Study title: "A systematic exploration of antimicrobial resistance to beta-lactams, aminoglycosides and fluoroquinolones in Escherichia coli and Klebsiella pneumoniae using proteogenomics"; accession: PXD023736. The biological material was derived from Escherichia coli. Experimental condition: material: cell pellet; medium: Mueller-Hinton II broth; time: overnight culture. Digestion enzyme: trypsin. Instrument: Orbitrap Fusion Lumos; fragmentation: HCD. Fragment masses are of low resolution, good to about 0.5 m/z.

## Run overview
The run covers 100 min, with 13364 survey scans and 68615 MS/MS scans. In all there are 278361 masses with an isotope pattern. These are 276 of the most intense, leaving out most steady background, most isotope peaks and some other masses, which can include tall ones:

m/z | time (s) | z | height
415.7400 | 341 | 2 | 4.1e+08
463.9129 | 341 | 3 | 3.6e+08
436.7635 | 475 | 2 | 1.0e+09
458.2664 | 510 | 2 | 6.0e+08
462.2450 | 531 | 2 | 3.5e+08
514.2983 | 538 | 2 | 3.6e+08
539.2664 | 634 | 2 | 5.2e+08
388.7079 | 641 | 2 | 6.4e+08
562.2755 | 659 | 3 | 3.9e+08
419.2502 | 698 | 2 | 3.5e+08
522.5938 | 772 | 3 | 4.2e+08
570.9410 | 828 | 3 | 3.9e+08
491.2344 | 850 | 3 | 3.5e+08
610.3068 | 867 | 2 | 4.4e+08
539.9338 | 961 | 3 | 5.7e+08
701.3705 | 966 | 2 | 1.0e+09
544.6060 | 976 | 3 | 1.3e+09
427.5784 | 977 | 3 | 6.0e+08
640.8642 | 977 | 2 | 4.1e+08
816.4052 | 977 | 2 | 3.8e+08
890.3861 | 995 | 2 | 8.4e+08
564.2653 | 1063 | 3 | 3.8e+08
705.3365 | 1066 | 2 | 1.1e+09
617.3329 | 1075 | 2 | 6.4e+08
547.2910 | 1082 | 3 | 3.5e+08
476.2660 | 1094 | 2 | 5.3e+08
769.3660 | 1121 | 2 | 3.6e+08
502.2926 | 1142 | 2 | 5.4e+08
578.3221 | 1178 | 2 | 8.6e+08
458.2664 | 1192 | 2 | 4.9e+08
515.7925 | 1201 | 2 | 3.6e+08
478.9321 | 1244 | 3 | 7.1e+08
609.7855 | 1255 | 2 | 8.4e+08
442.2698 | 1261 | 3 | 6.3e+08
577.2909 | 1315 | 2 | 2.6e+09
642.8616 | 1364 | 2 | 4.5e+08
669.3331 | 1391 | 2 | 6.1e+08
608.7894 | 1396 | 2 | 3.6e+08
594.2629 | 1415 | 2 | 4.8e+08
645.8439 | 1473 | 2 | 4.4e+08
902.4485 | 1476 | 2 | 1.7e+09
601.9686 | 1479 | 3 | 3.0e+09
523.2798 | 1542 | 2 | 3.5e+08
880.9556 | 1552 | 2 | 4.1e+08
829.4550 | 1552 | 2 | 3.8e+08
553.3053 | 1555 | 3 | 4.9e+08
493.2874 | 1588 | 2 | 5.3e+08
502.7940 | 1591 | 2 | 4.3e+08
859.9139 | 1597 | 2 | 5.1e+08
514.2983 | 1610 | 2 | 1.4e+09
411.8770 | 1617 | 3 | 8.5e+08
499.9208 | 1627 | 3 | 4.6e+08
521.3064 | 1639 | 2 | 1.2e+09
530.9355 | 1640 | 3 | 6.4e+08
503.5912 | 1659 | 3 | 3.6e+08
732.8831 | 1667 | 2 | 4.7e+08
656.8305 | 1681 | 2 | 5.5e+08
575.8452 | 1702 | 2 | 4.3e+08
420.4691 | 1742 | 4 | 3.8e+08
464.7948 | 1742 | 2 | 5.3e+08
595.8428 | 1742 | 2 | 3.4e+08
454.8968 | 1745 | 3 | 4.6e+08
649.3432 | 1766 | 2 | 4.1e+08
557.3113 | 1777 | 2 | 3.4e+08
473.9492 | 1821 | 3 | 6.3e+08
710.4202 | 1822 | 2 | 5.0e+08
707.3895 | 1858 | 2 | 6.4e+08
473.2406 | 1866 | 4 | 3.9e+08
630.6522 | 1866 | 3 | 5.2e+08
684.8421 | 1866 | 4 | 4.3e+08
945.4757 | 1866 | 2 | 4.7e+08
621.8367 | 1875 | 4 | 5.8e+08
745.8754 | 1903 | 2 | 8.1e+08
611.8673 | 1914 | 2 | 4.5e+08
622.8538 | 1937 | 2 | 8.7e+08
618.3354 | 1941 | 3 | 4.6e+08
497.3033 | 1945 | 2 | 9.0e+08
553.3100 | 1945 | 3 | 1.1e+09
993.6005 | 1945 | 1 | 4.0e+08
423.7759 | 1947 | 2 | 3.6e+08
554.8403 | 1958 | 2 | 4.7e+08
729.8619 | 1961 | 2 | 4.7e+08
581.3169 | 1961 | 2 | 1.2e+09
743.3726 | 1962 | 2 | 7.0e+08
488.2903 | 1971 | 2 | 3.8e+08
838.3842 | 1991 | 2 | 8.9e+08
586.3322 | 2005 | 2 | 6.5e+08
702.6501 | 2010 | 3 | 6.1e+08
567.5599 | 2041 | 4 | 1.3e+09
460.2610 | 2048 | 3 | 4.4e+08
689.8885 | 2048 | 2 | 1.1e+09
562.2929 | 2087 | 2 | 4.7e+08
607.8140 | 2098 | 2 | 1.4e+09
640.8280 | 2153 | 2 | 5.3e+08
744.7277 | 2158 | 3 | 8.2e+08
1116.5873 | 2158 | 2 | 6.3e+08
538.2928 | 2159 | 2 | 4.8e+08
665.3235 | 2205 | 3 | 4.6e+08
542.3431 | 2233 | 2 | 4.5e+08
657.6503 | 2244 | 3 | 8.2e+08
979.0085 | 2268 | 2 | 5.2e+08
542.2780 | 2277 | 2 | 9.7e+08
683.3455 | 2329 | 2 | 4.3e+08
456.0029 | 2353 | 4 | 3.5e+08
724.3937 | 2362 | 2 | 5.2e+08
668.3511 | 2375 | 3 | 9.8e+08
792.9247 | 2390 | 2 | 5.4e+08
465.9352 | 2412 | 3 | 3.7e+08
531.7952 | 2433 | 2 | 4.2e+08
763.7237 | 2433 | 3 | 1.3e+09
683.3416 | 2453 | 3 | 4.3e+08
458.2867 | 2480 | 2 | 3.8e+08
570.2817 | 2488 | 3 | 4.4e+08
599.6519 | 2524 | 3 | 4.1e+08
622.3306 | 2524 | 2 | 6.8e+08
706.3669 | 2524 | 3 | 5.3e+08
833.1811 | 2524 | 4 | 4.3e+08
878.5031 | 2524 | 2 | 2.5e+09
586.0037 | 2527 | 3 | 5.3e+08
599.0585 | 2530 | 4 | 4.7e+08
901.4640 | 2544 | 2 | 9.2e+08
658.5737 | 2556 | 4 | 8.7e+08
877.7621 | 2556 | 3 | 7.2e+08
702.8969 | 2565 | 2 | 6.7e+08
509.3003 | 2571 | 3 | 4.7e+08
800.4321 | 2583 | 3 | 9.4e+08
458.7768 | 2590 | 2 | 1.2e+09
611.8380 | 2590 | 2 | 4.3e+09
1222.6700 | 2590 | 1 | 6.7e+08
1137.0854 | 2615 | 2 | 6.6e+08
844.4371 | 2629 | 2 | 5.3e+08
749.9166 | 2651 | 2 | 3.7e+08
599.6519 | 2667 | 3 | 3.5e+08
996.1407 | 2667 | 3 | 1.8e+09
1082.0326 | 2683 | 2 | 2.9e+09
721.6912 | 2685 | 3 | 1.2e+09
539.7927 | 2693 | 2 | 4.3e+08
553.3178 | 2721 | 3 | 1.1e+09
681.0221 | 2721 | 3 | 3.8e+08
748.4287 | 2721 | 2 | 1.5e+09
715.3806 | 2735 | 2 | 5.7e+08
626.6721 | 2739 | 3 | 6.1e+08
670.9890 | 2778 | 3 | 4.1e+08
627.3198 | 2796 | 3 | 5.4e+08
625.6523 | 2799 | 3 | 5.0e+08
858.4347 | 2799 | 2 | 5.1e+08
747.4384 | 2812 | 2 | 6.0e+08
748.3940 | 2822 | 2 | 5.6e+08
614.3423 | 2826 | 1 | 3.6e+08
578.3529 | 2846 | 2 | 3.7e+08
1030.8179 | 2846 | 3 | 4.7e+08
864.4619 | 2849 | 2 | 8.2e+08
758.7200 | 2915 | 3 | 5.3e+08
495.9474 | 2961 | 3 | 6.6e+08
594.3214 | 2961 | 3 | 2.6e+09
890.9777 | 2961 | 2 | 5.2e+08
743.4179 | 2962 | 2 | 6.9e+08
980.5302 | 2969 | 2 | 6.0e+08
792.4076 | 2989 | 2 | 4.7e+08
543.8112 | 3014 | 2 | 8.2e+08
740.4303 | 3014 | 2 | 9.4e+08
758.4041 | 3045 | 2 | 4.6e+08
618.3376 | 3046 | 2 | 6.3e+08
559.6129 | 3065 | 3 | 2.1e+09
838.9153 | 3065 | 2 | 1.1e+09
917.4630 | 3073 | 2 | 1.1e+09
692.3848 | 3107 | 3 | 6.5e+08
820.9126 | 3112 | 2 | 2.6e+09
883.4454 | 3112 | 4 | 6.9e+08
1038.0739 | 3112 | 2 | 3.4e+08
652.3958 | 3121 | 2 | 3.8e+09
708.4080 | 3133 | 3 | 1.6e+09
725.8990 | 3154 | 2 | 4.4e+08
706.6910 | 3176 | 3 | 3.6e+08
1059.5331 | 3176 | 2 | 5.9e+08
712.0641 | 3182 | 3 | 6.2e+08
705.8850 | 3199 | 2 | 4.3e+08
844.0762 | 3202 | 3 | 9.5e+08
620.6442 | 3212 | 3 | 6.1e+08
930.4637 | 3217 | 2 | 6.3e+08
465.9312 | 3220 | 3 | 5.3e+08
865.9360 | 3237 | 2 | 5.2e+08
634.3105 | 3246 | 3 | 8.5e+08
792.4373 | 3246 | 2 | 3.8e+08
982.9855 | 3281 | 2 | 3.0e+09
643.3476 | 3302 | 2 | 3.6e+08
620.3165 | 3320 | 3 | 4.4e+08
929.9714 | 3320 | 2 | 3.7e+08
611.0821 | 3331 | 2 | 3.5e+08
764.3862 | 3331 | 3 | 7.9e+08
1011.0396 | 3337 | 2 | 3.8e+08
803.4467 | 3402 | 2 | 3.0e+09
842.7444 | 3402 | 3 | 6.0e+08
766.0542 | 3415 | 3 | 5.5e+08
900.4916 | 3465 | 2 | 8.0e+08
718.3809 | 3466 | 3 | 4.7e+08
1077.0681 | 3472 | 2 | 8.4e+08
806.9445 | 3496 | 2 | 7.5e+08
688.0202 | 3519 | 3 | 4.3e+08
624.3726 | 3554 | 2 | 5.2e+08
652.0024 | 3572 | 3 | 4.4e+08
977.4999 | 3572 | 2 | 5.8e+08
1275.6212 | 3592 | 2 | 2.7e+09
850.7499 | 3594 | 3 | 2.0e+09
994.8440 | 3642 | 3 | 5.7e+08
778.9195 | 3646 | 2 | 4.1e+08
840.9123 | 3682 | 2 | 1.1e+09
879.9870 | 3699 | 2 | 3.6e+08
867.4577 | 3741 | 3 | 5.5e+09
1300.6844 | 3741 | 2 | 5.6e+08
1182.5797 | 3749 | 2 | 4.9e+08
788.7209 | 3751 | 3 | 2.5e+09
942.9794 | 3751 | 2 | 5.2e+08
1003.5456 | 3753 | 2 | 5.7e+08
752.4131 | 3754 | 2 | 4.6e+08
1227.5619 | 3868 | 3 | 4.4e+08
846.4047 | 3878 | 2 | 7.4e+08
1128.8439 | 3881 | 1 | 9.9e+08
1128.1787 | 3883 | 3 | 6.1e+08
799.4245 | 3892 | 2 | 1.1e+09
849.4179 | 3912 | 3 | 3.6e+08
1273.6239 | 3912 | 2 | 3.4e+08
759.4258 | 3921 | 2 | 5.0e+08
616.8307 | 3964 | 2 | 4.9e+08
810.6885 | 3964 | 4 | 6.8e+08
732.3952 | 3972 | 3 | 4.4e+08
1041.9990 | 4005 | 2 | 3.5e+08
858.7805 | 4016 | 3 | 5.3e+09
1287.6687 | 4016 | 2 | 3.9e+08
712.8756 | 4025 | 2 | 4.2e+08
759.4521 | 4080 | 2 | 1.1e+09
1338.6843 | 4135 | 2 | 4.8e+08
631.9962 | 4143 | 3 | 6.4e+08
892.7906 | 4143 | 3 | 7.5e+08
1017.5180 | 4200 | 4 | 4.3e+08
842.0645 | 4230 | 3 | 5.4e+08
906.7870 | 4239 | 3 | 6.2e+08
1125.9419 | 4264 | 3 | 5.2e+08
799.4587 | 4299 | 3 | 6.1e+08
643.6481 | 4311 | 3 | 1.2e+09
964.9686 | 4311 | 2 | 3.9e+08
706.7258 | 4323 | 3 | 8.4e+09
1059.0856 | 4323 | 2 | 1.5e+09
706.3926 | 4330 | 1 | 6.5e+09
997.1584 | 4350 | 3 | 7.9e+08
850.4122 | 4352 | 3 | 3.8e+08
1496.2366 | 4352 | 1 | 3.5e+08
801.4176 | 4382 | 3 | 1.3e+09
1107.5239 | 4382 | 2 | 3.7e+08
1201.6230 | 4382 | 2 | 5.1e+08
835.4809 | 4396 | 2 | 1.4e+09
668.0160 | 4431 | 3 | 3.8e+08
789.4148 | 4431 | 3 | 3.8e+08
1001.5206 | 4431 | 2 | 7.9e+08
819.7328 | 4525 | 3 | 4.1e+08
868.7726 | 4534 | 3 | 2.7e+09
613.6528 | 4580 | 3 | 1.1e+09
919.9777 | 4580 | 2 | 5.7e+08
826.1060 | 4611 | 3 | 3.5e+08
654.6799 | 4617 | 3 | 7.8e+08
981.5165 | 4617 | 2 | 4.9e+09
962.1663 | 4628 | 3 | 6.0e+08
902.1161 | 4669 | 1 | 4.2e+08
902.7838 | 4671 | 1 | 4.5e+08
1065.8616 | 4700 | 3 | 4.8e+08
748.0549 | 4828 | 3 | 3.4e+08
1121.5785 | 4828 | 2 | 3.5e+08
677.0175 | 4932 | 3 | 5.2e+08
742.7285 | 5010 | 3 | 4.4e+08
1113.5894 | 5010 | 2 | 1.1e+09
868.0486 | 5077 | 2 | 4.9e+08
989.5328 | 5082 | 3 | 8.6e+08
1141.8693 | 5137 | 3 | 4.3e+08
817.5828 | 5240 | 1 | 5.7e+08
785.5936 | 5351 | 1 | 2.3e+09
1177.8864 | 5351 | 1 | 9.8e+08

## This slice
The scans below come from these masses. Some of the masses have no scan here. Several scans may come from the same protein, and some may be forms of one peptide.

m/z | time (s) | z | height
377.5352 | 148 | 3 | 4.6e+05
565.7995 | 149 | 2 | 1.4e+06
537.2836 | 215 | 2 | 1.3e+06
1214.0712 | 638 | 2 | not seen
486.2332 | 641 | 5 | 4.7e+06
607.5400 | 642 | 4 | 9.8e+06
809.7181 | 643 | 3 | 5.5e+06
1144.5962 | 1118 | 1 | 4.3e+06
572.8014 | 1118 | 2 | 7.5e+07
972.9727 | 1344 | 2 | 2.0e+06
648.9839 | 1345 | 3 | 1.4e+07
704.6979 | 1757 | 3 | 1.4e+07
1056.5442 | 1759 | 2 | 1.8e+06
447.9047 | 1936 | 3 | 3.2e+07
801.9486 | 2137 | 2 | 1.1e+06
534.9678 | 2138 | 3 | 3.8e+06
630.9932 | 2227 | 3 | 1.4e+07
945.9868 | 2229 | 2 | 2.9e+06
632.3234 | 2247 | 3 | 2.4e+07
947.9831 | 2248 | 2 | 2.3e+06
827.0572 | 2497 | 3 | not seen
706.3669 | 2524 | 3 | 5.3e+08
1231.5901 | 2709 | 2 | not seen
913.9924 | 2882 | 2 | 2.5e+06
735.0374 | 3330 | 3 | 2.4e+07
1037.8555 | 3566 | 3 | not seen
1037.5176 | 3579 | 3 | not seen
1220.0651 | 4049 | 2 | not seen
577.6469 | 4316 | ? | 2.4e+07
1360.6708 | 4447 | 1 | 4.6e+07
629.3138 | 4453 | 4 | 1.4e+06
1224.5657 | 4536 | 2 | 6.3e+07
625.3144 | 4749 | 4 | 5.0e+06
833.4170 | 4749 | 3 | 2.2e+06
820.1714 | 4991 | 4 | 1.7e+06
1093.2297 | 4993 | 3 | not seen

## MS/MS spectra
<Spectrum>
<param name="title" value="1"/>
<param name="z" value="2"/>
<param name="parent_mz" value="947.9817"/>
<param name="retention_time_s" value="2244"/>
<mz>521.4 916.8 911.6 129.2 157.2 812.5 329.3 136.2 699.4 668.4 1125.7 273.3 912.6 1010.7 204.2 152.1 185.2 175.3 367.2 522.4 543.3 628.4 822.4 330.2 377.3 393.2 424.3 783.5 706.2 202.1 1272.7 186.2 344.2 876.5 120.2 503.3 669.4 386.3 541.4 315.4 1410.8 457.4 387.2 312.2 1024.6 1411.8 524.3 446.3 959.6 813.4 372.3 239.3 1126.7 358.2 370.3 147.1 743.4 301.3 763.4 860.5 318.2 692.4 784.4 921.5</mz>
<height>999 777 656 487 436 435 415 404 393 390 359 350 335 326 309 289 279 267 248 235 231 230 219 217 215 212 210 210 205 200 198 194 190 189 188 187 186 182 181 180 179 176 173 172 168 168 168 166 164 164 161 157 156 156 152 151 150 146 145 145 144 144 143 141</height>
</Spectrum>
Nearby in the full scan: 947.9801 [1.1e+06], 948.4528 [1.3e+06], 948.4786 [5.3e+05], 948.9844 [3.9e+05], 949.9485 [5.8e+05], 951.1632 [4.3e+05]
Peak annotations:
imm. F 120.2
y1-H2O+ 129.2
imm. Y 136.2
y1+ 147.1
a2+ 157.2
b2+ 185.2
y2+ 204.2
a4+ 301.3
b4+ 329.3
a5+ 358.2
y3+ 367.2
b5+ 386.3
y4+ 424.3
a6+ 457.4
y5-H2O+ 503.3
y5+ 521.4
y5+ iso1 522.4
b7-H2O+ 524.3
y6+ 668.4
y6+ iso1 669.4
y13++ 706.2
y7+ 783.5
y16++ 812.5
y8+ 911.6
y8+ iso1 912.6
y9+ 1024.6
y13+ 1410.8
y13+ iso1 1411.8
Top candidate: ALSGGVGAEELKDFPGYGK
Est. probability: 99%
Runners-up: -
Protein: Dye-decolorizing peroxidase YfeX (yfeX, P76536)

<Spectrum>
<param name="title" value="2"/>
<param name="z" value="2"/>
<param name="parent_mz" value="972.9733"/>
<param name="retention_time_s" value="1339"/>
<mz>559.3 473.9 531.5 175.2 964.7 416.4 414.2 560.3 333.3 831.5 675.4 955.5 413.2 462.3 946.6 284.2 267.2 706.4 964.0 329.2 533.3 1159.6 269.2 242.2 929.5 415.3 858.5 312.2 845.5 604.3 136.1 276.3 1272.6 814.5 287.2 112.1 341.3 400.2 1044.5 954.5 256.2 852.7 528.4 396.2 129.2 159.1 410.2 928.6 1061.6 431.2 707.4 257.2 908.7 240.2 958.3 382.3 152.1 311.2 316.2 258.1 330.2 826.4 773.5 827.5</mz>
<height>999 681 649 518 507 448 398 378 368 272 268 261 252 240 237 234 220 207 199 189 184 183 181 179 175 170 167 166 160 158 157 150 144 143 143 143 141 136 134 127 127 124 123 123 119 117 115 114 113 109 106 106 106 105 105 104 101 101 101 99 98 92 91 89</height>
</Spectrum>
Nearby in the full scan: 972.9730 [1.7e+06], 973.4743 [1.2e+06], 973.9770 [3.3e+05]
Peak annotations:
b2+ 129.2
y1+ 175.2
b3+ 242.2
b4-H2O+ 311.2
y3-NH3+ 316.2
b4+ 329.2
y3+ 333.3
b5-H2O+ 382.3
b5+ 400.2
y4+ 462.3
y9++ 473.9
b6+ 528.4
y10++ 531.5
y5+ 533.3
y6+ 604.3
y7+ 675.4
y14++ 773.5
y8-NH3+ 814.5
y8+ 831.5
y16++ 852.7
y9-NH3+ 929.5
y9+ 946.6
precursor-H2O++ 964.0
y10-NH3+ 1044.5
y10+ 1061.6
y11-NH3+ 1159.6
y12-NH3+ 1272.6
Top candidate: GAISAQQLDDDRAAAESAR
Est. probability: 99%
Runners-up: -
Protein: Uncharacterized protein YhiI (yhiI, P37626)

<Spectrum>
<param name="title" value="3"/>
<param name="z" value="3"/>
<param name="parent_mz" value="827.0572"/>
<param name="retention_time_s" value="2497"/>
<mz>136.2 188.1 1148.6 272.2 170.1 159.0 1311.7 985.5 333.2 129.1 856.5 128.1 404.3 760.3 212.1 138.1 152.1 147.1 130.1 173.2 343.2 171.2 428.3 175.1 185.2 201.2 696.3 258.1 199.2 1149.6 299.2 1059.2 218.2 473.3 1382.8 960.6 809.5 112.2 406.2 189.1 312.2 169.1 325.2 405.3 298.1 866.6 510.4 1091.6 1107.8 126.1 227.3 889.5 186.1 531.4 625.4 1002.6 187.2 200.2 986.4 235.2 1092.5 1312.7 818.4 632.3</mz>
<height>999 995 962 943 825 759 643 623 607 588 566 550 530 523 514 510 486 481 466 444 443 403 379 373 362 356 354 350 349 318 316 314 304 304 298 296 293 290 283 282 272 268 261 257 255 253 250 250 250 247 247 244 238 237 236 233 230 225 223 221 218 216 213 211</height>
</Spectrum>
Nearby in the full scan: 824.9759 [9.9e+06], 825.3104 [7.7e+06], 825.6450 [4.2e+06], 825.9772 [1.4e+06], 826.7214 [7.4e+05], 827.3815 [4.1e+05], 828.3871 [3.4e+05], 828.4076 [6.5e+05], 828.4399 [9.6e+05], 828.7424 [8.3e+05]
Peak annotations:
y1-H2O+ 129.1
y1+ 147.1
imm. W 159.0
a2+ 173.2
b2+ 201.2
b3+ 298.1
y2+ 333.2
y3+ 404.3
a5+ 531.4
y19+++ 760.3
y14++ 866.6
y8+ 889.5
y16++ 960.6
Top candidate: VTPNM[+15.9949]STWRPC[+57.0215]DQVESAVAWK at M+1
Est. probability: 80%
Runners-up: -
Protein: Transketolase 1 (tktA, P27302), if the peptide is right

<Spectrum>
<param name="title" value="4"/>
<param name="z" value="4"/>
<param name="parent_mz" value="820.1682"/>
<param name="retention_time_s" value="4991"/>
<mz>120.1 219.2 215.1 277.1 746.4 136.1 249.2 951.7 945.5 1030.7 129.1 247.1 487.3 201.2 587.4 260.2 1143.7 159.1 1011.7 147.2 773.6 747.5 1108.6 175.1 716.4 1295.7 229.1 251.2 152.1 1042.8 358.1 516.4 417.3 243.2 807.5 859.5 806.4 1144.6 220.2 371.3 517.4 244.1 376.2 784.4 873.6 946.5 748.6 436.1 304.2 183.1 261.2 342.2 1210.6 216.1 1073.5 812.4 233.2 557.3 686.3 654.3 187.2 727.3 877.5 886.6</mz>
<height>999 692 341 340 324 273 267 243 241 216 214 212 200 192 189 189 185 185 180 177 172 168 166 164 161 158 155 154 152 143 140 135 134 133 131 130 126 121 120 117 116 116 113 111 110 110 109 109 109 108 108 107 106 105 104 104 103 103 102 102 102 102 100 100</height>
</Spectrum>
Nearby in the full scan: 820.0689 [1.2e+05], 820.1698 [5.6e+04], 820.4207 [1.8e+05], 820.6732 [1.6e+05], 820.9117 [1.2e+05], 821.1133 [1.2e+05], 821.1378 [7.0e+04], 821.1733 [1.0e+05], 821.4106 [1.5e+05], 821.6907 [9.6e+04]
Peak annotations:
imm. F 120.1
y1-H2O+ 129.1
imm. Y 136.1
y1+ 147.2
a2+ 219.2
b2-H2O+ 229.1
y2-NH3+ 243.2
b2+ 247.1
y2+ 260.2
b3-H2O+ 342.2
y3-H2O+ 371.3
y6+ 746.4
y6+ iso1 747.5
y13++ 773.6
b8+ 812.4
y7+ 859.5
b24+++ or y15-H2O++ 877.5
y15++ 886.6
y17++ 1011.7
b10+ 1030.7
b19++ 1042.8
b11+ 1143.7
b11+ iso1 1144.6
b22++ 1210.6
y11+ 1295.7
Top candidate: FVLSNGHGSMLIYSLLHLTGYDLPMEELK
Est. probability: 99%
Runners-up: -
Protein: Transketolase 1 (tktA, P27302)

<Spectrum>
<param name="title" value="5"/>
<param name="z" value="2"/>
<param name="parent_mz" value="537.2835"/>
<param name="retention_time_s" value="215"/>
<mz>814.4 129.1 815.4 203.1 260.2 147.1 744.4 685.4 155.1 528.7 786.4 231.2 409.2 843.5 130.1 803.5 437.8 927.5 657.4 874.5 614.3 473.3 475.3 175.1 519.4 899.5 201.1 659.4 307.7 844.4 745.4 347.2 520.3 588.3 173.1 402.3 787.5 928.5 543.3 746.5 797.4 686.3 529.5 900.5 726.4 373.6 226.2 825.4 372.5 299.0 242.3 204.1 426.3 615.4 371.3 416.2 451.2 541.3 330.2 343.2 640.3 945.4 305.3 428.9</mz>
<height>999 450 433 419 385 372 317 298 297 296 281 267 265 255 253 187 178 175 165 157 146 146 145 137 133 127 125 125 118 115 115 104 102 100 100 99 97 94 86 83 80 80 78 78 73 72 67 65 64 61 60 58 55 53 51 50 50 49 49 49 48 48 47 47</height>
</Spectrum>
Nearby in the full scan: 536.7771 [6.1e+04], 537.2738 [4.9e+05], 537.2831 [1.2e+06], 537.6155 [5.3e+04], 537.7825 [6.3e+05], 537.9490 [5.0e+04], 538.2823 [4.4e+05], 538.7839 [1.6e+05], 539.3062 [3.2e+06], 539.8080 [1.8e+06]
Peak annotations:
y1-H2O+ 129.1
y1+ 147.1
y2-H2O+ 242.3
y2+ 260.2
y6++ 402.3
y3+ 416.2
y7-H2O++ 428.9
y7++ 437.8
y8++ 473.3
b6-H2O+ 640.3
y5-NH3+ 657.4
y6-NH3+ or a7+ 786.4
b7-NH3+ 797.4
y6+ 803.5
b7+ 814.4
b7+ iso1 815.4
y7+ 874.5
a8+ 899.5
b8+ 927.5
y8+ 945.4
Top candidate: QAAEQ[+0.9840]ERLK
Est. probability: 85%
Runners-up: -
Protein: Tol-Pal system protein TolA (tolA, P19934)

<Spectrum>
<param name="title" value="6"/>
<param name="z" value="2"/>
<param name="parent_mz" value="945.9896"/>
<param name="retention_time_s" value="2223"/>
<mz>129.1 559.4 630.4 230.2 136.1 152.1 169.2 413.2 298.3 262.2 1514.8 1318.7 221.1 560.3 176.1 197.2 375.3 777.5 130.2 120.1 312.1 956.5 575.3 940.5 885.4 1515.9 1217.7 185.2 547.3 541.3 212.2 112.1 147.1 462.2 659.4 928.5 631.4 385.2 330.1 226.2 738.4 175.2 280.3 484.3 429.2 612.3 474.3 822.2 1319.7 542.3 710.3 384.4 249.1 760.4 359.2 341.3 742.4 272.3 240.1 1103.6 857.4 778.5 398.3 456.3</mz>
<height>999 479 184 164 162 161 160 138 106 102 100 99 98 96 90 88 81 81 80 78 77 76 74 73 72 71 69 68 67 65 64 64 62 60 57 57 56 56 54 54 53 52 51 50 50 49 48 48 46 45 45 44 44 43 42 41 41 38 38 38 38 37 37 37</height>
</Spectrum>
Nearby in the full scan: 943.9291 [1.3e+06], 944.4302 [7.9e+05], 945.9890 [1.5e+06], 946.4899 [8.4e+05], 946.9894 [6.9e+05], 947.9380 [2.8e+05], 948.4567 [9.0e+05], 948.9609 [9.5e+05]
Peak annotations:
y1-H2O+ 129.1
imm. Y 136.1
y1+ 147.1
a2+ 221.1
b2+ 249.1
y2+ 262.2
b3-H2O+ 359.2
y3+ 375.3
b4-H2O+ 456.3
y4+ 462.2
b4+ 474.3
y5-H2O+ 541.3
y5+ 559.4
y5+ iso1 560.3
y6-H2O+ 612.3
y6+ 630.4
y6+ iso1 631.4
y7+ 777.5
y7+ iso1 778.5
y8+ 940.5
y9+ 1103.6
y11+ 1217.7
y12+ 1318.7
y12+ iso1 1319.7
y14+ 1514.8
y14+ iso1 1515.9
Top candidate: FTKPVTGGYYFAPSLDK
Est. probability: 99%
Runners-up: -
Protein: Dye-decolorizing peroxidase YfeX (yfeX, P76536)

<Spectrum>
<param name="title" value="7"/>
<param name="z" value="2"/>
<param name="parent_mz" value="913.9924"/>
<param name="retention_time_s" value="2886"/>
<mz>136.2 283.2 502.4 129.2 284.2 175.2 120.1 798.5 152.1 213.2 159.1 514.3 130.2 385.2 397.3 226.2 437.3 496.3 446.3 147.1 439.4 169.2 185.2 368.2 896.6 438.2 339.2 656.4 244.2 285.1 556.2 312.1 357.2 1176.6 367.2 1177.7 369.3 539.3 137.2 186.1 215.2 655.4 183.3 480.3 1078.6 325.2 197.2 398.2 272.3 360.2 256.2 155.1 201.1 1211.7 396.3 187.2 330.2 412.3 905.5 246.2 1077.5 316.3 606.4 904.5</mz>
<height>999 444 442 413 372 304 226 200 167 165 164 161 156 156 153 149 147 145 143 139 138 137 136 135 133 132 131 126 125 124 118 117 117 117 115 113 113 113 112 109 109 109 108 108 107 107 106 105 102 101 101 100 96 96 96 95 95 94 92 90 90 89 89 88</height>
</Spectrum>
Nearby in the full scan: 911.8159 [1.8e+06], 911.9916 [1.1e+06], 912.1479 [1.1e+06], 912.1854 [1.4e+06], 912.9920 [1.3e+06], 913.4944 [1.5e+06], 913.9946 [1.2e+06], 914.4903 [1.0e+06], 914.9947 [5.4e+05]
Peak annotations:
y1-H2O+ 129.2
y1+ 147.1
imm. W 159.1
b2+ 226.2
y2+ 246.2
b3+ 412.3
y4+ 446.3
y9++ 480.3
b5+ 656.4
b9-H2O+ 1078.6
b10+ 1211.7
Top candidate: KPWIMPDEVDVATVVK
Est. probability: 90%
Runners-up: -
Protein: Uncharacterized protein YjdI (yjdI, P0AF60)

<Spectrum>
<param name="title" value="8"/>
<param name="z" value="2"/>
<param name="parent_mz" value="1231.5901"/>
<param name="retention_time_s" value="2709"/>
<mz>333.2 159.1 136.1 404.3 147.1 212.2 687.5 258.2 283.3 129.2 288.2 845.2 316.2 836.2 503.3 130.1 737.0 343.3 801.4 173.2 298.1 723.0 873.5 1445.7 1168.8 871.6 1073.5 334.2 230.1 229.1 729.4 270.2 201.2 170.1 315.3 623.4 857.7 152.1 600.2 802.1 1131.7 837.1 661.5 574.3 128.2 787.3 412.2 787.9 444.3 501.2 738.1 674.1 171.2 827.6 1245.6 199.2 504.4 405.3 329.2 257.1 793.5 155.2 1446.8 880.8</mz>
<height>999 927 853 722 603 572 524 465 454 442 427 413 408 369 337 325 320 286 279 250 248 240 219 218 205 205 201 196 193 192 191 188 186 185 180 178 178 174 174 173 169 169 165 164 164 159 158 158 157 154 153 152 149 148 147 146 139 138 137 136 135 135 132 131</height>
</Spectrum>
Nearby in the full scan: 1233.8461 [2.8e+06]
Peak annotations:
y1-H2O+ 129.2
y1+ 147.1
imm. W 159.1
a2+ 173.2
b2+ 201.2
a3+ 270.2
b3+ 298.1
y2-H2O+ 315.3
y2-NH3+ 316.2
y2+ 333.2
y3+ 404.3
y3+ iso1 405.3
b4+ 412.2
y4+ 503.3
y4+ iso1 504.4
y5+ 574.3
y6+ 661.5
b9+ 1073.5
y19++ 1131.7
b12+ 1445.7
b12+ iso1 1446.8
Top candidate: VTPNMSTWRPC[+57.0215]DQVESAVAWK
Est. probability: 99%
Runners-up: -
Protein: Transketolase 1 (tktA, P27302)

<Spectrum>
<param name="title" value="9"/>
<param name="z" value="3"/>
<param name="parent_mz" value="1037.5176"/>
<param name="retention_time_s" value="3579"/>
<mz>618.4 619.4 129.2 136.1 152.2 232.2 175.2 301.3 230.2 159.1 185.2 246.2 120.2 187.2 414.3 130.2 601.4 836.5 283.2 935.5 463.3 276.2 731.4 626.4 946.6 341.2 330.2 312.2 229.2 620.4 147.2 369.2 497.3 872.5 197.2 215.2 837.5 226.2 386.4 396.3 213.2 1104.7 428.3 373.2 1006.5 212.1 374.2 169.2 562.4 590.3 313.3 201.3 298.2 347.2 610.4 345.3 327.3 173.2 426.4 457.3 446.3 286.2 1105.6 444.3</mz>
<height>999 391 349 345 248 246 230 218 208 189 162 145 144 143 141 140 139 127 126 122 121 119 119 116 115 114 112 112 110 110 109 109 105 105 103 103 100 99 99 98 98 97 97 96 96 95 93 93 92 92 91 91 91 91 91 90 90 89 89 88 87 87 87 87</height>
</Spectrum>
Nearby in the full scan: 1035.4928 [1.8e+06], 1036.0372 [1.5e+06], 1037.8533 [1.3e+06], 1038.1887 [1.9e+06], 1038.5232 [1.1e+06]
Peak annotations:
imm. F 120.2
b2+ 159.1
y1+ 175.2
b3-H2O+ 212.1
y2-NH3+ 229.2
b3+ 230.2
y2+ 246.2
b4-H2O+ 283.2
b4+ 301.3
b5-H2O+ 396.3
b5+ 414.3
b6-H2O+ 497.3
y5-NH3+ 601.4
y5+ 618.4
y5+ iso1 619.4
y6+ 731.4
y8+ 946.6
y10+ 1104.7
Top candidate: TGAALTLDGATFSEQTTLNNGTNTIPFQAR
Est. probability: 90%
Runners-up: -
Protein: Major type 1 subunit fimbrin (fimA, A0A0H3JJS9)

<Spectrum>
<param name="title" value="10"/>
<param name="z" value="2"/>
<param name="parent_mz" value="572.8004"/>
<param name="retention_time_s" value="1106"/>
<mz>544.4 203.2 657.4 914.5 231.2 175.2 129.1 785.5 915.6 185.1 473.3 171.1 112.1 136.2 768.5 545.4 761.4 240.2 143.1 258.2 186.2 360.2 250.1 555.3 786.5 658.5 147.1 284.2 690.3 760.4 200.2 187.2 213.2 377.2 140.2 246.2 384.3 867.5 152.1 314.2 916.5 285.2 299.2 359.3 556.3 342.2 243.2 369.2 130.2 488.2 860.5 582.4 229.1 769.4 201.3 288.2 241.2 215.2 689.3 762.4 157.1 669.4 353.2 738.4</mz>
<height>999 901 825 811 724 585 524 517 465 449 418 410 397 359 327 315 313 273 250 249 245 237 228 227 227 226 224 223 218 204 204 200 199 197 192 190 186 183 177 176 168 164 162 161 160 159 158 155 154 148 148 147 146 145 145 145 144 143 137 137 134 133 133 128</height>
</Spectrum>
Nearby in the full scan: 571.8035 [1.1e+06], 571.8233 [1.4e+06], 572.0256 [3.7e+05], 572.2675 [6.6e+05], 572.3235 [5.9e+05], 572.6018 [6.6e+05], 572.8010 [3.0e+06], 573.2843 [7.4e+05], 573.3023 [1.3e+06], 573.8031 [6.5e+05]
Peak annotations:
y1-H2O+ 157.1
y1+ 175.2
a2+ 203.2
b2-H2O+ 213.2
y2-NH3+ 229.1
b2+ 231.2
y2+ 246.2
b3-H2O+ 342.2
y3+ 359.3
b3+ 360.2
y4+ 473.3
b4+ 488.2
y5+ 544.4
y5+ iso1 545.4
y6+ 657.4
y6+ iso1 658.5
b7-H2O+ or y7-NH3+ 768.5
y7+ 785.5
y7+ iso1 786.5
y8+ 914.5
y8+ iso1 915.6
Top candidate: TEEQLANIAR
Est. probability: 99%
Runners-up: -
Protein: Transketolase 1 (tktA, P27302)

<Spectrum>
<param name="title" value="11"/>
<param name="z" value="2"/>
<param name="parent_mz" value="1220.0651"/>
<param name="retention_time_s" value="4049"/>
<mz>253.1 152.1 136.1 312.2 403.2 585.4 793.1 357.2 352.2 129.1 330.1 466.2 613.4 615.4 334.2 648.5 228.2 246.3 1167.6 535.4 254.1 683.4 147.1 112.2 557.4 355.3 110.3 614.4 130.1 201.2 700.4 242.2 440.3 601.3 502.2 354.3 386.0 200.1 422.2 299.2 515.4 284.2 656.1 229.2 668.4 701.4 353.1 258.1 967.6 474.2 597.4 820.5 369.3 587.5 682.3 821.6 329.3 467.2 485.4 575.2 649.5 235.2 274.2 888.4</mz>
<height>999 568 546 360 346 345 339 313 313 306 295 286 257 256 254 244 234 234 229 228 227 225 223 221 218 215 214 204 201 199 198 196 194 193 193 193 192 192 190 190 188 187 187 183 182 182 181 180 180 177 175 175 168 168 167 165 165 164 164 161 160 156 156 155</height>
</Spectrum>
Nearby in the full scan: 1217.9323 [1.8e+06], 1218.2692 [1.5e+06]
Peak annotations:
y1-H2O+ 129.1
y1+ 147.1
y2-H2O+ 228.2
b2-H2O+ 235.2
y2+ 246.3
b2+ 253.1
b3-H2O+ 334.2
b3+ 352.2
b4+ 466.2
a5+ 585.4
b5+ 613.4
y5+ 648.5
b6-H2O+ 682.3
b6-NH3+ 683.4
b6+ 700.4
y7+ 820.5
y8+ 967.6
y10+ 1167.6
Top candidate: HDVNFSVAQAAMEAFGDC[+57.0215]IEVK at M+1
Est. probability: 98%
Runners-up: -
Protein: Dye-decolorizing peroxidase YfeX (yfeX, P76536)

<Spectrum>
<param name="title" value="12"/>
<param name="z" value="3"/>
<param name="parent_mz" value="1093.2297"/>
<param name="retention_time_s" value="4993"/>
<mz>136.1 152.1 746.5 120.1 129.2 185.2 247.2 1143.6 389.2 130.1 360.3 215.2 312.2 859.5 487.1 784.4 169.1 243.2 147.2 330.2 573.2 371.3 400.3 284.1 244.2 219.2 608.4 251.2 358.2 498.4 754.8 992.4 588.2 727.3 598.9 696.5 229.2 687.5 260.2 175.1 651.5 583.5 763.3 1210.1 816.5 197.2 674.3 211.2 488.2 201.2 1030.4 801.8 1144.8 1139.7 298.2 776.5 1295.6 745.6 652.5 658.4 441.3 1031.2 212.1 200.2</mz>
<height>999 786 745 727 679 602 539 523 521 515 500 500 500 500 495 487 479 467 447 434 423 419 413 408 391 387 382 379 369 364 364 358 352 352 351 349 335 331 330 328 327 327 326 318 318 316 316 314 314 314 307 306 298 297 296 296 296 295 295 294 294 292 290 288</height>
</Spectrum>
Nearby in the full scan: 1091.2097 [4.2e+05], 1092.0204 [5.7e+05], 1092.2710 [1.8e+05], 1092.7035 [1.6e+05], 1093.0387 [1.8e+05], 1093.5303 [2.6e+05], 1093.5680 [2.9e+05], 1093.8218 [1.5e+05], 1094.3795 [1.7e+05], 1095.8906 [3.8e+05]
Same neutral mass as scan 4, at another charge and at about the same time. Shared peaks include that scan's b2+, b10+, b11+, y1+, y2+, y6+, y7+ and y11+.
Peak annotations:
imm. F 120.1
y1-H2O+ 129.2
imm. Y 136.1
y1+ 147.2
a2+ 219.2
b2-H2O+ 229.2
b2+ 247.2
y2+ 260.2
b3+ 360.3
y3+ 389.2
b9-H2O++ 441.3
y6+ 746.5
y7+ 859.5
b18++ 992.4
b10+ 1030.4
b11+ 1143.6
b11+ iso1 1144.8
b22++ 1210.1
y11+ 1295.6
Top candidate: FVLSNGHGSMLIYSLLHLTGYDLPMEELK
Est. probability: 90%
Runners-up: -
Protein: Transketolase 1 (tktA, P27302)

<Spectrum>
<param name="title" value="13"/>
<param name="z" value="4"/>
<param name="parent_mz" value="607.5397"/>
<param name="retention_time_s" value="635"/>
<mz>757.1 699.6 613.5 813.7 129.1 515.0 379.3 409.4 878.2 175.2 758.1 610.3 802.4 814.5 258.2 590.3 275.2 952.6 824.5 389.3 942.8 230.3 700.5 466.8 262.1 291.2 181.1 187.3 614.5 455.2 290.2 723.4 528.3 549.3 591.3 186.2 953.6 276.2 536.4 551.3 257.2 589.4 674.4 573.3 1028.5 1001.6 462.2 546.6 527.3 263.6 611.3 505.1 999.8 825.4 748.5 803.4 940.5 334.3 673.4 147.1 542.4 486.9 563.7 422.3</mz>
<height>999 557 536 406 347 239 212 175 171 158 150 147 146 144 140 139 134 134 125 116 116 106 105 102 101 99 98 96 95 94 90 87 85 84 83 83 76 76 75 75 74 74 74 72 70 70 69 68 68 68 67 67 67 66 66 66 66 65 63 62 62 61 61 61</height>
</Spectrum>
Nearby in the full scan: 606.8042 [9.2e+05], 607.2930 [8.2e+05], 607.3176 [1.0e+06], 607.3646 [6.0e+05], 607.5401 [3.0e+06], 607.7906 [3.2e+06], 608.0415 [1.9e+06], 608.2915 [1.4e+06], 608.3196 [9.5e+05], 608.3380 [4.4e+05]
Peak annotations:
y1+ 175.2
b2+ 230.3
y2-H2O+ 258.2
y3+ 389.3
y10+++ 409.4
y7++ 422.3
y12+++ 466.8
b5-NH3+ 527.3
y10++ or y5+ 613.5
b6+ 673.4
y12++ 699.6
y13++ 757.1
b7+ 802.4
b7+ iso1 803.4
y14++ 813.7
y15++ 878.2
y8+ 940.5
y16++ or b17-H2O++ 942.8
y17++ 999.8
Top candidate: TKEANEEIDGDERPETSHLTR
Est. probability: 99%
Runners-up: -
Protein: Dye-decolorizing peroxidase YfeX (yfeX, P76536)

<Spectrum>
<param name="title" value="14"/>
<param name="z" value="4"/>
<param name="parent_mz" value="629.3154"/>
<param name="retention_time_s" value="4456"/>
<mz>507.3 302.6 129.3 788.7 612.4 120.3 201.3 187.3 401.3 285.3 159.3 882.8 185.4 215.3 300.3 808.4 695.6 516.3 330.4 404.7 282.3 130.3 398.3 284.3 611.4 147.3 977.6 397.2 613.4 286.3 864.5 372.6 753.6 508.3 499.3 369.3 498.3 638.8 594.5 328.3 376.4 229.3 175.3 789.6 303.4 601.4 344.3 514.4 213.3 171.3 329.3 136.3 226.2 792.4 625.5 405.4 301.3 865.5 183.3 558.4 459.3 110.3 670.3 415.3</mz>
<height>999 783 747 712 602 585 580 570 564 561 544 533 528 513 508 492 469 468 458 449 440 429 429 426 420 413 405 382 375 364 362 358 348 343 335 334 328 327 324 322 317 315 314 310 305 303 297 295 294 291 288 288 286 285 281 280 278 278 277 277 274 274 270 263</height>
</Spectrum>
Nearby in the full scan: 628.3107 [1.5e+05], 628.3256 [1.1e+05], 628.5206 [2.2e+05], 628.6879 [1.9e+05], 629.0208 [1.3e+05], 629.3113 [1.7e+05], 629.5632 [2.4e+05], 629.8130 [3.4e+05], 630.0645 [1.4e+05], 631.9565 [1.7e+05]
Peak annotations:
imm. H 110.3
imm. F 120.3
y1+ 147.3
imm. W 159.3
b3+ 282.3
b8++ 376.4
b9++ 404.7
b6+ 507.3
b6+ iso1 508.3
y17+++ 670.3
y11++ 695.6
y13++ 788.7
b9+ 808.4
y6+ 864.5
y15++ 882.8
y7+ 977.6
Top candidate: SGHPGAPM[+15.9949]GMADIAEVLWRDFLK
Est. probability: 80%
Runners-up: SGHPGAPMGM[+15.9949]ADIAEVLWRDFLK (15%)
Protein: Transketolase 1 (tktA, P27302)

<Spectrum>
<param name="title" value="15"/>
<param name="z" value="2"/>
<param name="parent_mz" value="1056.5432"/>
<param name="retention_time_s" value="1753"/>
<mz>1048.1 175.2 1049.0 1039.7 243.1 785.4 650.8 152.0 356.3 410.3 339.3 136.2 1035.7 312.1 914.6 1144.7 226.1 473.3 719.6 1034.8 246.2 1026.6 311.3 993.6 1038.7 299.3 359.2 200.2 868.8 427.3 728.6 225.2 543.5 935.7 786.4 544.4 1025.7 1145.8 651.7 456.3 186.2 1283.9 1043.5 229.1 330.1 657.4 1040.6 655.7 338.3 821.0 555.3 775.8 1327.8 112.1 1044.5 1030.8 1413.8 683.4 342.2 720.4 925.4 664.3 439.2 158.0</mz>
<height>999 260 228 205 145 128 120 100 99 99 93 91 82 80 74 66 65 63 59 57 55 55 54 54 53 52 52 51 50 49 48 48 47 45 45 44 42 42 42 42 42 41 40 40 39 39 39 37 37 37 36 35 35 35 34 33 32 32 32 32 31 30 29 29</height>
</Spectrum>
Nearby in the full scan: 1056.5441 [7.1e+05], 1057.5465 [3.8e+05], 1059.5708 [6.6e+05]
Relative to scan 10, this peptide measures about 967.49 Da heavier. The peaks in common include that scan's y1+, y2+, y3+, y4+, y5+, y6+, y7+ and y8+. Shifted by that mass: scan 10's b3+ to 1327.8 (b11+ here).
Peak annotations:
y1+ 175.2
b2-H2O+ 225.2
b2-NH3+ 226.1
y2-NH3+ 229.1
b2+ 243.1
y2+ 246.2
b3-H2O+ 338.3
b3-NH3+ 339.3
y3-NH3+ 342.2
b3+ 356.3
y3+ 359.2
b4-NH3+ 410.3
b4+ 427.3
y4-NH3+ 456.3
y4+ 473.3
y5+ 544.4
b5+ 555.3
y11++ 650.8
y6+ 657.4
b6+ 683.4
y7+ 785.4
y7+ iso1 786.4
y8+ 914.6
y16++ 935.7
y9-NH3+ 1026.6
y10+ 1144.7
y10+ iso1 1145.8
b11+ 1327.8
Top candidate: QNLAQQERTEEQLANIAR
Est. probability: 99%
Runners-up: -
Protein: Transketolase 1 (tktA, P27302)

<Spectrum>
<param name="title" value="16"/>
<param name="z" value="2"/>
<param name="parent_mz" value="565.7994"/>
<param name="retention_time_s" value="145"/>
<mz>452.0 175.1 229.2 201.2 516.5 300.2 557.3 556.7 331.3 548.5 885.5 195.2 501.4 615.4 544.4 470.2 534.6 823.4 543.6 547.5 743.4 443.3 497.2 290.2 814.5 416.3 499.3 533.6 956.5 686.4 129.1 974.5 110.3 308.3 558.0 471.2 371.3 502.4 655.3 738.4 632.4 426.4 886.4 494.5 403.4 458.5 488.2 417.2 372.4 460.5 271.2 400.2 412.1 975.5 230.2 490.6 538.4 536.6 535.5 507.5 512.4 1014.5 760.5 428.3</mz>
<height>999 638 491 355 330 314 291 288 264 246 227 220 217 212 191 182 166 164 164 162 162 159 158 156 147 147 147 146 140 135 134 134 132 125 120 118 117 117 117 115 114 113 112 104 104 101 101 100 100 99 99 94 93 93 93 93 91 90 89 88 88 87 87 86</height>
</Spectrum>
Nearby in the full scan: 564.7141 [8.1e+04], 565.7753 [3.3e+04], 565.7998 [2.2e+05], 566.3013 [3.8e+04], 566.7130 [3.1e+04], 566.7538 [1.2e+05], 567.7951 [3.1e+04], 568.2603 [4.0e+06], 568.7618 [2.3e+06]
Peak annotations:
y1+ 175.1
a2+ 201.2
b2+ 229.2
b3+ 300.2
y2+ 331.3
b4+ 371.3
y7++ 416.3
y8++ 452.0
b5+ 499.3
y9++ 516.5
y5-NH3+ 615.4
y5+ 632.4
y6-NH3+ 743.4
y6+ 760.5
y7-NH3+ 814.5
y8-NH3+ 885.5
y8-NH3+ iso1 886.4
b9+ 956.5
y9-NH3+ 1014.5
Top candidate: VEAAQATERR
Est. probability: 99%
Runners-up: -
Protein: Uncharacterized protein YhiI (yhiI, P37626)

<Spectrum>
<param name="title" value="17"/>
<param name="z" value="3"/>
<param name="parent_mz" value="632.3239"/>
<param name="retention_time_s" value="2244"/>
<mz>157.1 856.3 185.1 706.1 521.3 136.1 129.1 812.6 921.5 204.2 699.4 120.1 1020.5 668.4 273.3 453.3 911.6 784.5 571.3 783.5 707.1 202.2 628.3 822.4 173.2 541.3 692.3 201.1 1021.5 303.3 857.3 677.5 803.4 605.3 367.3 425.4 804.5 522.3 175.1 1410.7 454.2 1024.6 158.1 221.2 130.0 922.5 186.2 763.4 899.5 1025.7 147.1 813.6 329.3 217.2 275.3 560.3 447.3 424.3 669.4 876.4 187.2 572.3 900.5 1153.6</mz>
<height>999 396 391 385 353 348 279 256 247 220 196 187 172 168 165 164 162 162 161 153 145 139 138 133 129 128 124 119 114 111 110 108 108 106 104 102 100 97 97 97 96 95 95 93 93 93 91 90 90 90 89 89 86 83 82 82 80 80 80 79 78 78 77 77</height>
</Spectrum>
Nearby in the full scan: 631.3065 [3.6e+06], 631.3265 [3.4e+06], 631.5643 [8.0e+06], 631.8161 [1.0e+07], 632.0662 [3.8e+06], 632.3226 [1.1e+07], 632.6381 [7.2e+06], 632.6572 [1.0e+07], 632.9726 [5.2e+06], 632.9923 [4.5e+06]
Same neutral mass as scan 1, in a different charge state and at about the same time. Recurring here: scan 1's y5+, y6+, y7+, y8+, y9+, y13+, y13++ and y16++.
Peak annotations:
imm. F 120.1
y1-H2O+ 129.1
imm. Y 136.1
y1+ 147.1
a2+ 157.1
b2+ 185.1
y2+ 204.2
b4+ 329.3
y3+ 367.3
y4+ 424.3
y5+ 521.3
y5+ iso1 522.3
y17+++ 571.3
b13-H2O++ 605.3
y6+ 668.4
y6+ iso1 669.4
y12++ 677.5
y13++ 706.1
y7+ 783.5
y16-H2O++ 803.4
y16++ 812.6
y17++ 856.3
y8+ 911.6
y9+ 1024.6
y10+ 1153.6
y13+ 1410.7
Top candidate: ALSGGVGAEELKDFPGYGK
Est. probability: 99%
Runners-up: -
Protein: Dye-decolorizing peroxidase YfeX (yfeX, P76536)

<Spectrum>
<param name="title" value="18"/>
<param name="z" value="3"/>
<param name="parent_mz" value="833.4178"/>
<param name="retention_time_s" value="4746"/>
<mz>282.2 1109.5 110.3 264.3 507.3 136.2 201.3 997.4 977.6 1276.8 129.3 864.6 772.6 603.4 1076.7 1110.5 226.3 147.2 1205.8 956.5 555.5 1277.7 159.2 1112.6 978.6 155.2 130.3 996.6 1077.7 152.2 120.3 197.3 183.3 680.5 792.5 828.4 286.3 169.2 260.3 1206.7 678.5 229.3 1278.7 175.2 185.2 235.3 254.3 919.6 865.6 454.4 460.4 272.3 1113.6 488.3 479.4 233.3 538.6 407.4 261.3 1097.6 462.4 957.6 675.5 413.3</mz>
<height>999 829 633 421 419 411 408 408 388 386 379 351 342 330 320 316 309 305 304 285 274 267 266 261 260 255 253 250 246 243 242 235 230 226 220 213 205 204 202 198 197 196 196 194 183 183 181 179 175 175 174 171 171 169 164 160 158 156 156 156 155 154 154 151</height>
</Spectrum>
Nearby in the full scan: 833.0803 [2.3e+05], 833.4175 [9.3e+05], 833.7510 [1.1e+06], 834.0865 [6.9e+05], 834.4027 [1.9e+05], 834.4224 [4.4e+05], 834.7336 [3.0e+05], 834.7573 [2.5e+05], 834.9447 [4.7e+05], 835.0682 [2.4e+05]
Peak annotations:
imm. H 110.3
imm. F 120.3
y1-H2O+ 129.3
y1+ 147.2
imm. W 159.2
a3+ or b6++ 254.3
y2+ 260.3
b3+ 282.2
y3+ 407.4
b10++ 462.4
a6+ 479.4
b6+ 507.3
b12++ 555.5
y5+ 678.5
b9+ 792.5
y6+ 864.6
y6+ iso1 865.6
y7+ 977.6
y7+ iso1 978.6
y17++ 996.6
y8+ 1076.7
y8+ iso1 1077.7
b12+ 1109.5
b12+ iso1 1110.5
y9+ 1205.8
y9+ iso1 1206.7
y10+ 1276.8
y10+ iso1 1277.7
Top candidate: SGHPGAPMGMADIAEVLWRDFLK
Est. probability: 99%
Runners-up: -
Protein: Transketolase 1 (tktA, P27302)

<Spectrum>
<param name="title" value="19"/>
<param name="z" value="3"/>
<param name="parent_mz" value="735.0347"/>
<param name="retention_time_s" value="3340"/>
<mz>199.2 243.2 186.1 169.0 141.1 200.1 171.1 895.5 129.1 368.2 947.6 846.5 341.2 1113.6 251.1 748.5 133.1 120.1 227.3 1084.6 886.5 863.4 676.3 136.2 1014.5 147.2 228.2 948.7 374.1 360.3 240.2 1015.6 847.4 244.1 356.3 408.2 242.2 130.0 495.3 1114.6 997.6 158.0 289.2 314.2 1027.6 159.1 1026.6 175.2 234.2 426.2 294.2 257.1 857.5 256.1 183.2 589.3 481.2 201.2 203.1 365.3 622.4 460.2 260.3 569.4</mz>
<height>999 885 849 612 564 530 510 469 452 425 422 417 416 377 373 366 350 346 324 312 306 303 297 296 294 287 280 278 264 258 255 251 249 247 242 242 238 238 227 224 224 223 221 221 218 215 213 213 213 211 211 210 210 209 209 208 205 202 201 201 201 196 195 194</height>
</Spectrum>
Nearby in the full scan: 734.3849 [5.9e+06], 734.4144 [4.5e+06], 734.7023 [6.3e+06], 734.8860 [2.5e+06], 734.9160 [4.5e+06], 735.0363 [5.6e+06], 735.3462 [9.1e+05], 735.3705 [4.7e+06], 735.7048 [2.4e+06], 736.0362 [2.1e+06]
Peak annotations:
imm. F 120.1
y1+ 175.2
b3++ 183.2
b2+ 251.1
y3+ 360.3
b3+ 365.3
b6++ 368.2
b4-H2O+ 460.2
b10++ or b5-H2O+ 589.3
y7+ 748.5
b7-H2O+ 846.5
b7-H2O+ iso1 847.4
y15++ 863.4
y8+ 895.5
y9+ 1026.6
y10+ 1113.6
y10+ iso1 1114.6
Top candidate: LHNIEQQ[+0.9840]LLSMFGDTDGKR
Est. probability: 40%
Runners-up: LHNIEQQLLSMFGDTDGKR at M+1 (35%); LHNIEQ[+0.9840]QLLSMFGDTDGKR (20%)
Protein: Dye-decolorizing peroxidase YfeX (yfeX, P76536)

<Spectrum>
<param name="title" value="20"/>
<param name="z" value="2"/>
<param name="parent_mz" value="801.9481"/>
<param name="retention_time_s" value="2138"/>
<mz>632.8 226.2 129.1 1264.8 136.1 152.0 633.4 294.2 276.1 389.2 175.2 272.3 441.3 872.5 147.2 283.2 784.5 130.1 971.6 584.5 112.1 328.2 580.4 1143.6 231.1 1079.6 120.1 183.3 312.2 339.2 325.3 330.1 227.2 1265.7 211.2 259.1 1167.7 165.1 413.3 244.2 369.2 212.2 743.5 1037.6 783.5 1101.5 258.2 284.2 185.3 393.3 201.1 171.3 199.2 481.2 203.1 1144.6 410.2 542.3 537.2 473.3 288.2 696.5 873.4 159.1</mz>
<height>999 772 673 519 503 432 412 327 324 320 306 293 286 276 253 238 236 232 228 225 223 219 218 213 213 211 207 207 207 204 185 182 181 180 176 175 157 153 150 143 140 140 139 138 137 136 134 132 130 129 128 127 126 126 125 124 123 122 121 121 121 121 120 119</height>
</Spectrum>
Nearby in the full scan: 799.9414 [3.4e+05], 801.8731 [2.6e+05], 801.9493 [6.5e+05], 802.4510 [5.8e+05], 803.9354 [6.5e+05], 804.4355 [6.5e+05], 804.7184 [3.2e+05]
Peak annotations:
imm. F 120.1
y1-H2O+ 129.1
imm. Y 136.1
y1+ 147.2
a2+ 183.3
b2+ 211.2
y2-H2O+ 276.1
y2+ 294.2
b3+ 339.2
y3+ 393.3
y10++ 584.5
y11++ 632.8
y6+ 784.5
y10+ 1167.7
y11+ 1264.8
y11+ iso1 1265.7
Top candidate: IPKPPSQAVYEVFK
Est. probability: 99%
Runners-up: -
Protein: Tol-Pal system protein TolA (tolA, P19934)

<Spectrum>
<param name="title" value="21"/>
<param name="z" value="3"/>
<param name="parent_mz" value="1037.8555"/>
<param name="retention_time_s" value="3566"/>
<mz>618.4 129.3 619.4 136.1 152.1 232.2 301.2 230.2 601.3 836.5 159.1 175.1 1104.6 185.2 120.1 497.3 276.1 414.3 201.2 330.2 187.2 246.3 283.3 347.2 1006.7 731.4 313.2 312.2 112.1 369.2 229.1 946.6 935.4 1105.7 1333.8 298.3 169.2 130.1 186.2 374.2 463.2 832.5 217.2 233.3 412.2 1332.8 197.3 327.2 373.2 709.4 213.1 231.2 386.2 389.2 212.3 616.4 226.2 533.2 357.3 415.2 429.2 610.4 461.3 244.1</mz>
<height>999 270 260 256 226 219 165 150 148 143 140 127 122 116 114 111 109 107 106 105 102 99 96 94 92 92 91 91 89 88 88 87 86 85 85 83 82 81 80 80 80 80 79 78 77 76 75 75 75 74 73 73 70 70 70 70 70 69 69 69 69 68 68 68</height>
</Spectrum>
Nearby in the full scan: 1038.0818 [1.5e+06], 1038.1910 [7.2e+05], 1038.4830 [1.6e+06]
Peak annotations:
imm. F 120.1
b2+ 159.1
y1+ 175.1
b3-H2O+ 212.3
b3-NH3+ 213.1
y2-NH3+ 229.1
b3+ 230.2
y2+ 246.3
b4-H2O+ 283.3
b4+ 301.2
y3-NH3+ 357.3
y3+ 374.2
a5+ 386.2
b5+ 414.3
b6-H2O+ 497.3
b7-H2O+ 610.4
y5+ 618.4
y5+ iso1 619.4
y6+ 731.4
y7+ 832.5
y8+ 946.6
y10+ 1104.6
y10+ iso1 1105.7
y12+ 1332.8
Top candidate: TGAALTLDGATFSEQTTLNNGTNTIPFQAR at M+1
Est. probability: 80%
Runners-up: TGAALTLDGATFSEQTTLNN[+0.9840]GTNTIPFQAR (5%)
Protein: Major type 1 subunit fimbrin (fimA, A0A0H3JJS9)

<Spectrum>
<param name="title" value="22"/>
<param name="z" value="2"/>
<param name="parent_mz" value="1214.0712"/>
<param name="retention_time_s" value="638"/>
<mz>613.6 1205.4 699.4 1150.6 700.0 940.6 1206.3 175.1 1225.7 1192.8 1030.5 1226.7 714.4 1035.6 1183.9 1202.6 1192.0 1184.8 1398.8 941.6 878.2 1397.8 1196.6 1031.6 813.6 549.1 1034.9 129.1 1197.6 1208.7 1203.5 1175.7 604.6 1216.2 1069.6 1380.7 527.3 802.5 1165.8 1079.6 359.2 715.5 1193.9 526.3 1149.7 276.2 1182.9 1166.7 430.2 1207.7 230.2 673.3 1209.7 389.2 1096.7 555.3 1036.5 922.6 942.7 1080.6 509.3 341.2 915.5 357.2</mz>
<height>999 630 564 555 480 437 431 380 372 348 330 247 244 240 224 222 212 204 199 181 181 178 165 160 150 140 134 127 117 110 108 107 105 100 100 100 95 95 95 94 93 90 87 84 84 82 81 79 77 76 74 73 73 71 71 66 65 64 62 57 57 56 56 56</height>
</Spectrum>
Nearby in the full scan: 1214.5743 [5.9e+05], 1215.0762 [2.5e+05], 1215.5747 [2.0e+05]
The same neutral mass as scan 13, in a different charge state and at about the same time. Recurring here: scan 13's b6+, b7+, y1+, y3+, y8+, y12++, y14++ and y15++.
Peak annotations:
y1+ 175.1
b2+ 230.2
y2+ 276.2
b3-H2O+ 341.2
b3+ 359.2
y3+ 389.2
b4+ 430.2
y4-NH3+ 509.3
b5-H2O+ or y4+ 526.3
b5-NH3+ 527.3
y10-H2O++ 604.6
y10++ or y5+ 613.6
b6+ 673.3
y12++ 699.4
y6+ 714.4
y6+ iso1 715.5
b7+ 802.5
y14++ 813.6
y15++ 878.2
b8+ 915.5
y8-H2O+ 922.6
y8+ 940.6
y8+ iso1 941.6
b9+ 1030.5
b9+ iso1 1031.6
b10-H2O+ 1069.6
y9-NH3+ 1079.6
y9-NH3+ iso1 1080.6
y9+ 1096.7
b11+ 1202.6
b11+ iso1 1203.5
precursor-H2O++ 1205.4
y10-H2O+ 1207.7
y10-NH3+ 1208.7
y10-NH3+ iso1 1209.7
y10+ 1225.7
y10+ iso1 1226.7
y12-NH3+ 1380.7
y12+ 1397.8
Top candidate: TKEANEEIDGDERPETSHLTR
Est. probability: 99%
Runners-up: -
Protein: Dye-decolorizing peroxidase YfeX (yfeX, P76536)

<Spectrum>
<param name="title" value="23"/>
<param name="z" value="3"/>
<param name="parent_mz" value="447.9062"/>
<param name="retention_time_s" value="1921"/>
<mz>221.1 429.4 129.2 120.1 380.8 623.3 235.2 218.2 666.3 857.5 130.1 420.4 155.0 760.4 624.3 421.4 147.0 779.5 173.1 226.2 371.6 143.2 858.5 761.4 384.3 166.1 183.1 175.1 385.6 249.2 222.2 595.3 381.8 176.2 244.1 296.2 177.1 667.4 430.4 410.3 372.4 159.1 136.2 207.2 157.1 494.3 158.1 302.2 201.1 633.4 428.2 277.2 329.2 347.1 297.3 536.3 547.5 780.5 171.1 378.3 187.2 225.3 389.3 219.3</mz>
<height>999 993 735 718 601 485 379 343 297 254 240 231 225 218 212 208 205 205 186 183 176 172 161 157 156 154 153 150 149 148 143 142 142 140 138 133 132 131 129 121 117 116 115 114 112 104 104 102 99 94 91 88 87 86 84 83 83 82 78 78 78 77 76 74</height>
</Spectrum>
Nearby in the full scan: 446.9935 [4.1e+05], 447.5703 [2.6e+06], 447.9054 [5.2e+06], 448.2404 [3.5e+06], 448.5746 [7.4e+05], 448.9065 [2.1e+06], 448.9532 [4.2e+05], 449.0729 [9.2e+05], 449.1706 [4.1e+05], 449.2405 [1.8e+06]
Peak annotations:
imm. F 120.1
y1-H2O+ 129.2
y1+ 147.0
y2+ 218.2
a2+ 221.1
b2+ 249.2
b3-H2O+ 302.2
y3-H2O+ 329.2
y3+ 347.1
y4+ 494.3
y10++ 547.5
y5+ 595.3
y6+ 666.3
y6+ iso1 667.4
y7+ 779.5
y7+ iso1 780.5
Top candidate: TFADKLATFEAK
Est. probability: 99%
Runners-up: -
Protein: Dye-decolorizing peroxidase YfeX (yfeX, P76536)

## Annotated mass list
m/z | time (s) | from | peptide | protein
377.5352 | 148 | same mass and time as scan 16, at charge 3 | VEAAQATERR | yhiI
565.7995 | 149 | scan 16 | VEAAQATERR | yhiI
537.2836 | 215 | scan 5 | QAAEQ[+0.9840]ERLK | tolA
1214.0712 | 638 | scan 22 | TKEANEEIDGDERPETSHLTR | yfeX
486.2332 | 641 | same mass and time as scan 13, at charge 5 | TKEANEEIDGDERPETSHLTR | yfeX
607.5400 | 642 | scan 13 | TKEANEEIDGDERPETSHLTR | yfeX
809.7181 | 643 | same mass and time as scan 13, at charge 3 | TKEANEEIDGDERPETSHLTR | yfeX
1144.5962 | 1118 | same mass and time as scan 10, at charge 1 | TEEQLANIAR | tktA
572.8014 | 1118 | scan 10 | TEEQLANIAR | tktA
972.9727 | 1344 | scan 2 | GAISAQQLDDDRAAAESAR | yhiI
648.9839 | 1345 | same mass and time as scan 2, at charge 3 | GAISAQQLDDDRAAAESAR | yhiI
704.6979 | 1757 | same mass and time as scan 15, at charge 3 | QNLAQQERTEEQLANIAR | tktA
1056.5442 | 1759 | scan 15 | QNLAQQERTEEQLANIAR | tktA
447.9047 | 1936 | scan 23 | TFADKLATFEAK | yfeX
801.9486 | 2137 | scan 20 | IPKPPSQAVYEVFK | tolA
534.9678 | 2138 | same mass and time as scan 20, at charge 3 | IPKPPSQAVYEVFK | tolA
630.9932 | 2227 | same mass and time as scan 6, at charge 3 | FTKPVTGGYYFAPSLDK | yfeX
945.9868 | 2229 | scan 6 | FTKPVTGGYYFAPSLDK | yfeX
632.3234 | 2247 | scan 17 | ALSGGVGAEELKDFPGYGK | yfeX
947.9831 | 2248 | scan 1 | ALSGGVGAEELKDFPGYGK | yfeX
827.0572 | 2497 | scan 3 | VTPNM[+15.9949]STWRPC[+57.0215]DQVESAVAWK at M+1 (uncertain) | tktA, if the peptide is right
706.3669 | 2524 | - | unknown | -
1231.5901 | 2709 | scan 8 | VTPNMSTWRPC[+57.0215]DQVESAVAWK | tktA
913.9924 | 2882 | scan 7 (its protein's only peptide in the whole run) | KPWIMPDEVDVATVVK | yjdI (rests on one peptide)
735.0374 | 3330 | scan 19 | LHNIEQQ[+0.9840]LLSMFGDTDGKR (modification uncertain) | yfeX
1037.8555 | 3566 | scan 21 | TGAALTLDGATFSEQTTLNNGTNTIPFQAR at M+1 (uncertain) | fimA
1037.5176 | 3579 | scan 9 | TGAALTLDGATFSEQTTLNNGTNTIPFQAR | fimA
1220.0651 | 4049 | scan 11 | HDVNFSVAQAAMEAFGDC[+57.0215]IEVK at M+1 | yfeX
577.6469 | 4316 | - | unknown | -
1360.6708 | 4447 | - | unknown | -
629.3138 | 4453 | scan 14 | SGHPGAPM[+15.9949]GMADIAEVLWRDFLK (site uncertain) | tktA
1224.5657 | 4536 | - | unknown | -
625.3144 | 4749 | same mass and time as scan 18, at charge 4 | SGHPGAPMGMADIAEVLWRDFLK | tktA
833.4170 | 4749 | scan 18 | SGHPGAPMGMADIAEVLWRDFLK | tktA
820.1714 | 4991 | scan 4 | FVLSNGHGSMLIYSLLHLTGYDLPMEELK | tktA
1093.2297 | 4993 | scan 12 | FVLSNGHGSMLIYSLLHLTGYDLPMEELK | tktA

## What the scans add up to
- Scans 1, 6, 11, 13, 17, 19, 22 and 23: 6 peptides of Dye-decolorizing peroxidase YfeX (yfeX, P76536). These scans cover residues 36-47, 66-84, 103-124, 198-218, 255-273 and 279-295 of its 299 residues.
- Scans 2 and 16: 2 peptides of Uncharacterized protein YhiI (yhiI, P37626). These scans cover residues 146-164 and 195-204 of its 355 residues.
- Scans 4, 8, 10, 12, 14, 15 and 18: 5 peptides of Transketolase 1 (tktA, P27302). These scans cover residues 24-46, 60-88, 484-504 and 521-538 of its 663 residues. Scan 3 may belong here too.
- Scans 5 and 20: 2 peptides of Tol-Pal system protein TolA (tolA, P19934). These scans cover residues 96-104 and 400-413 of its 421 residues.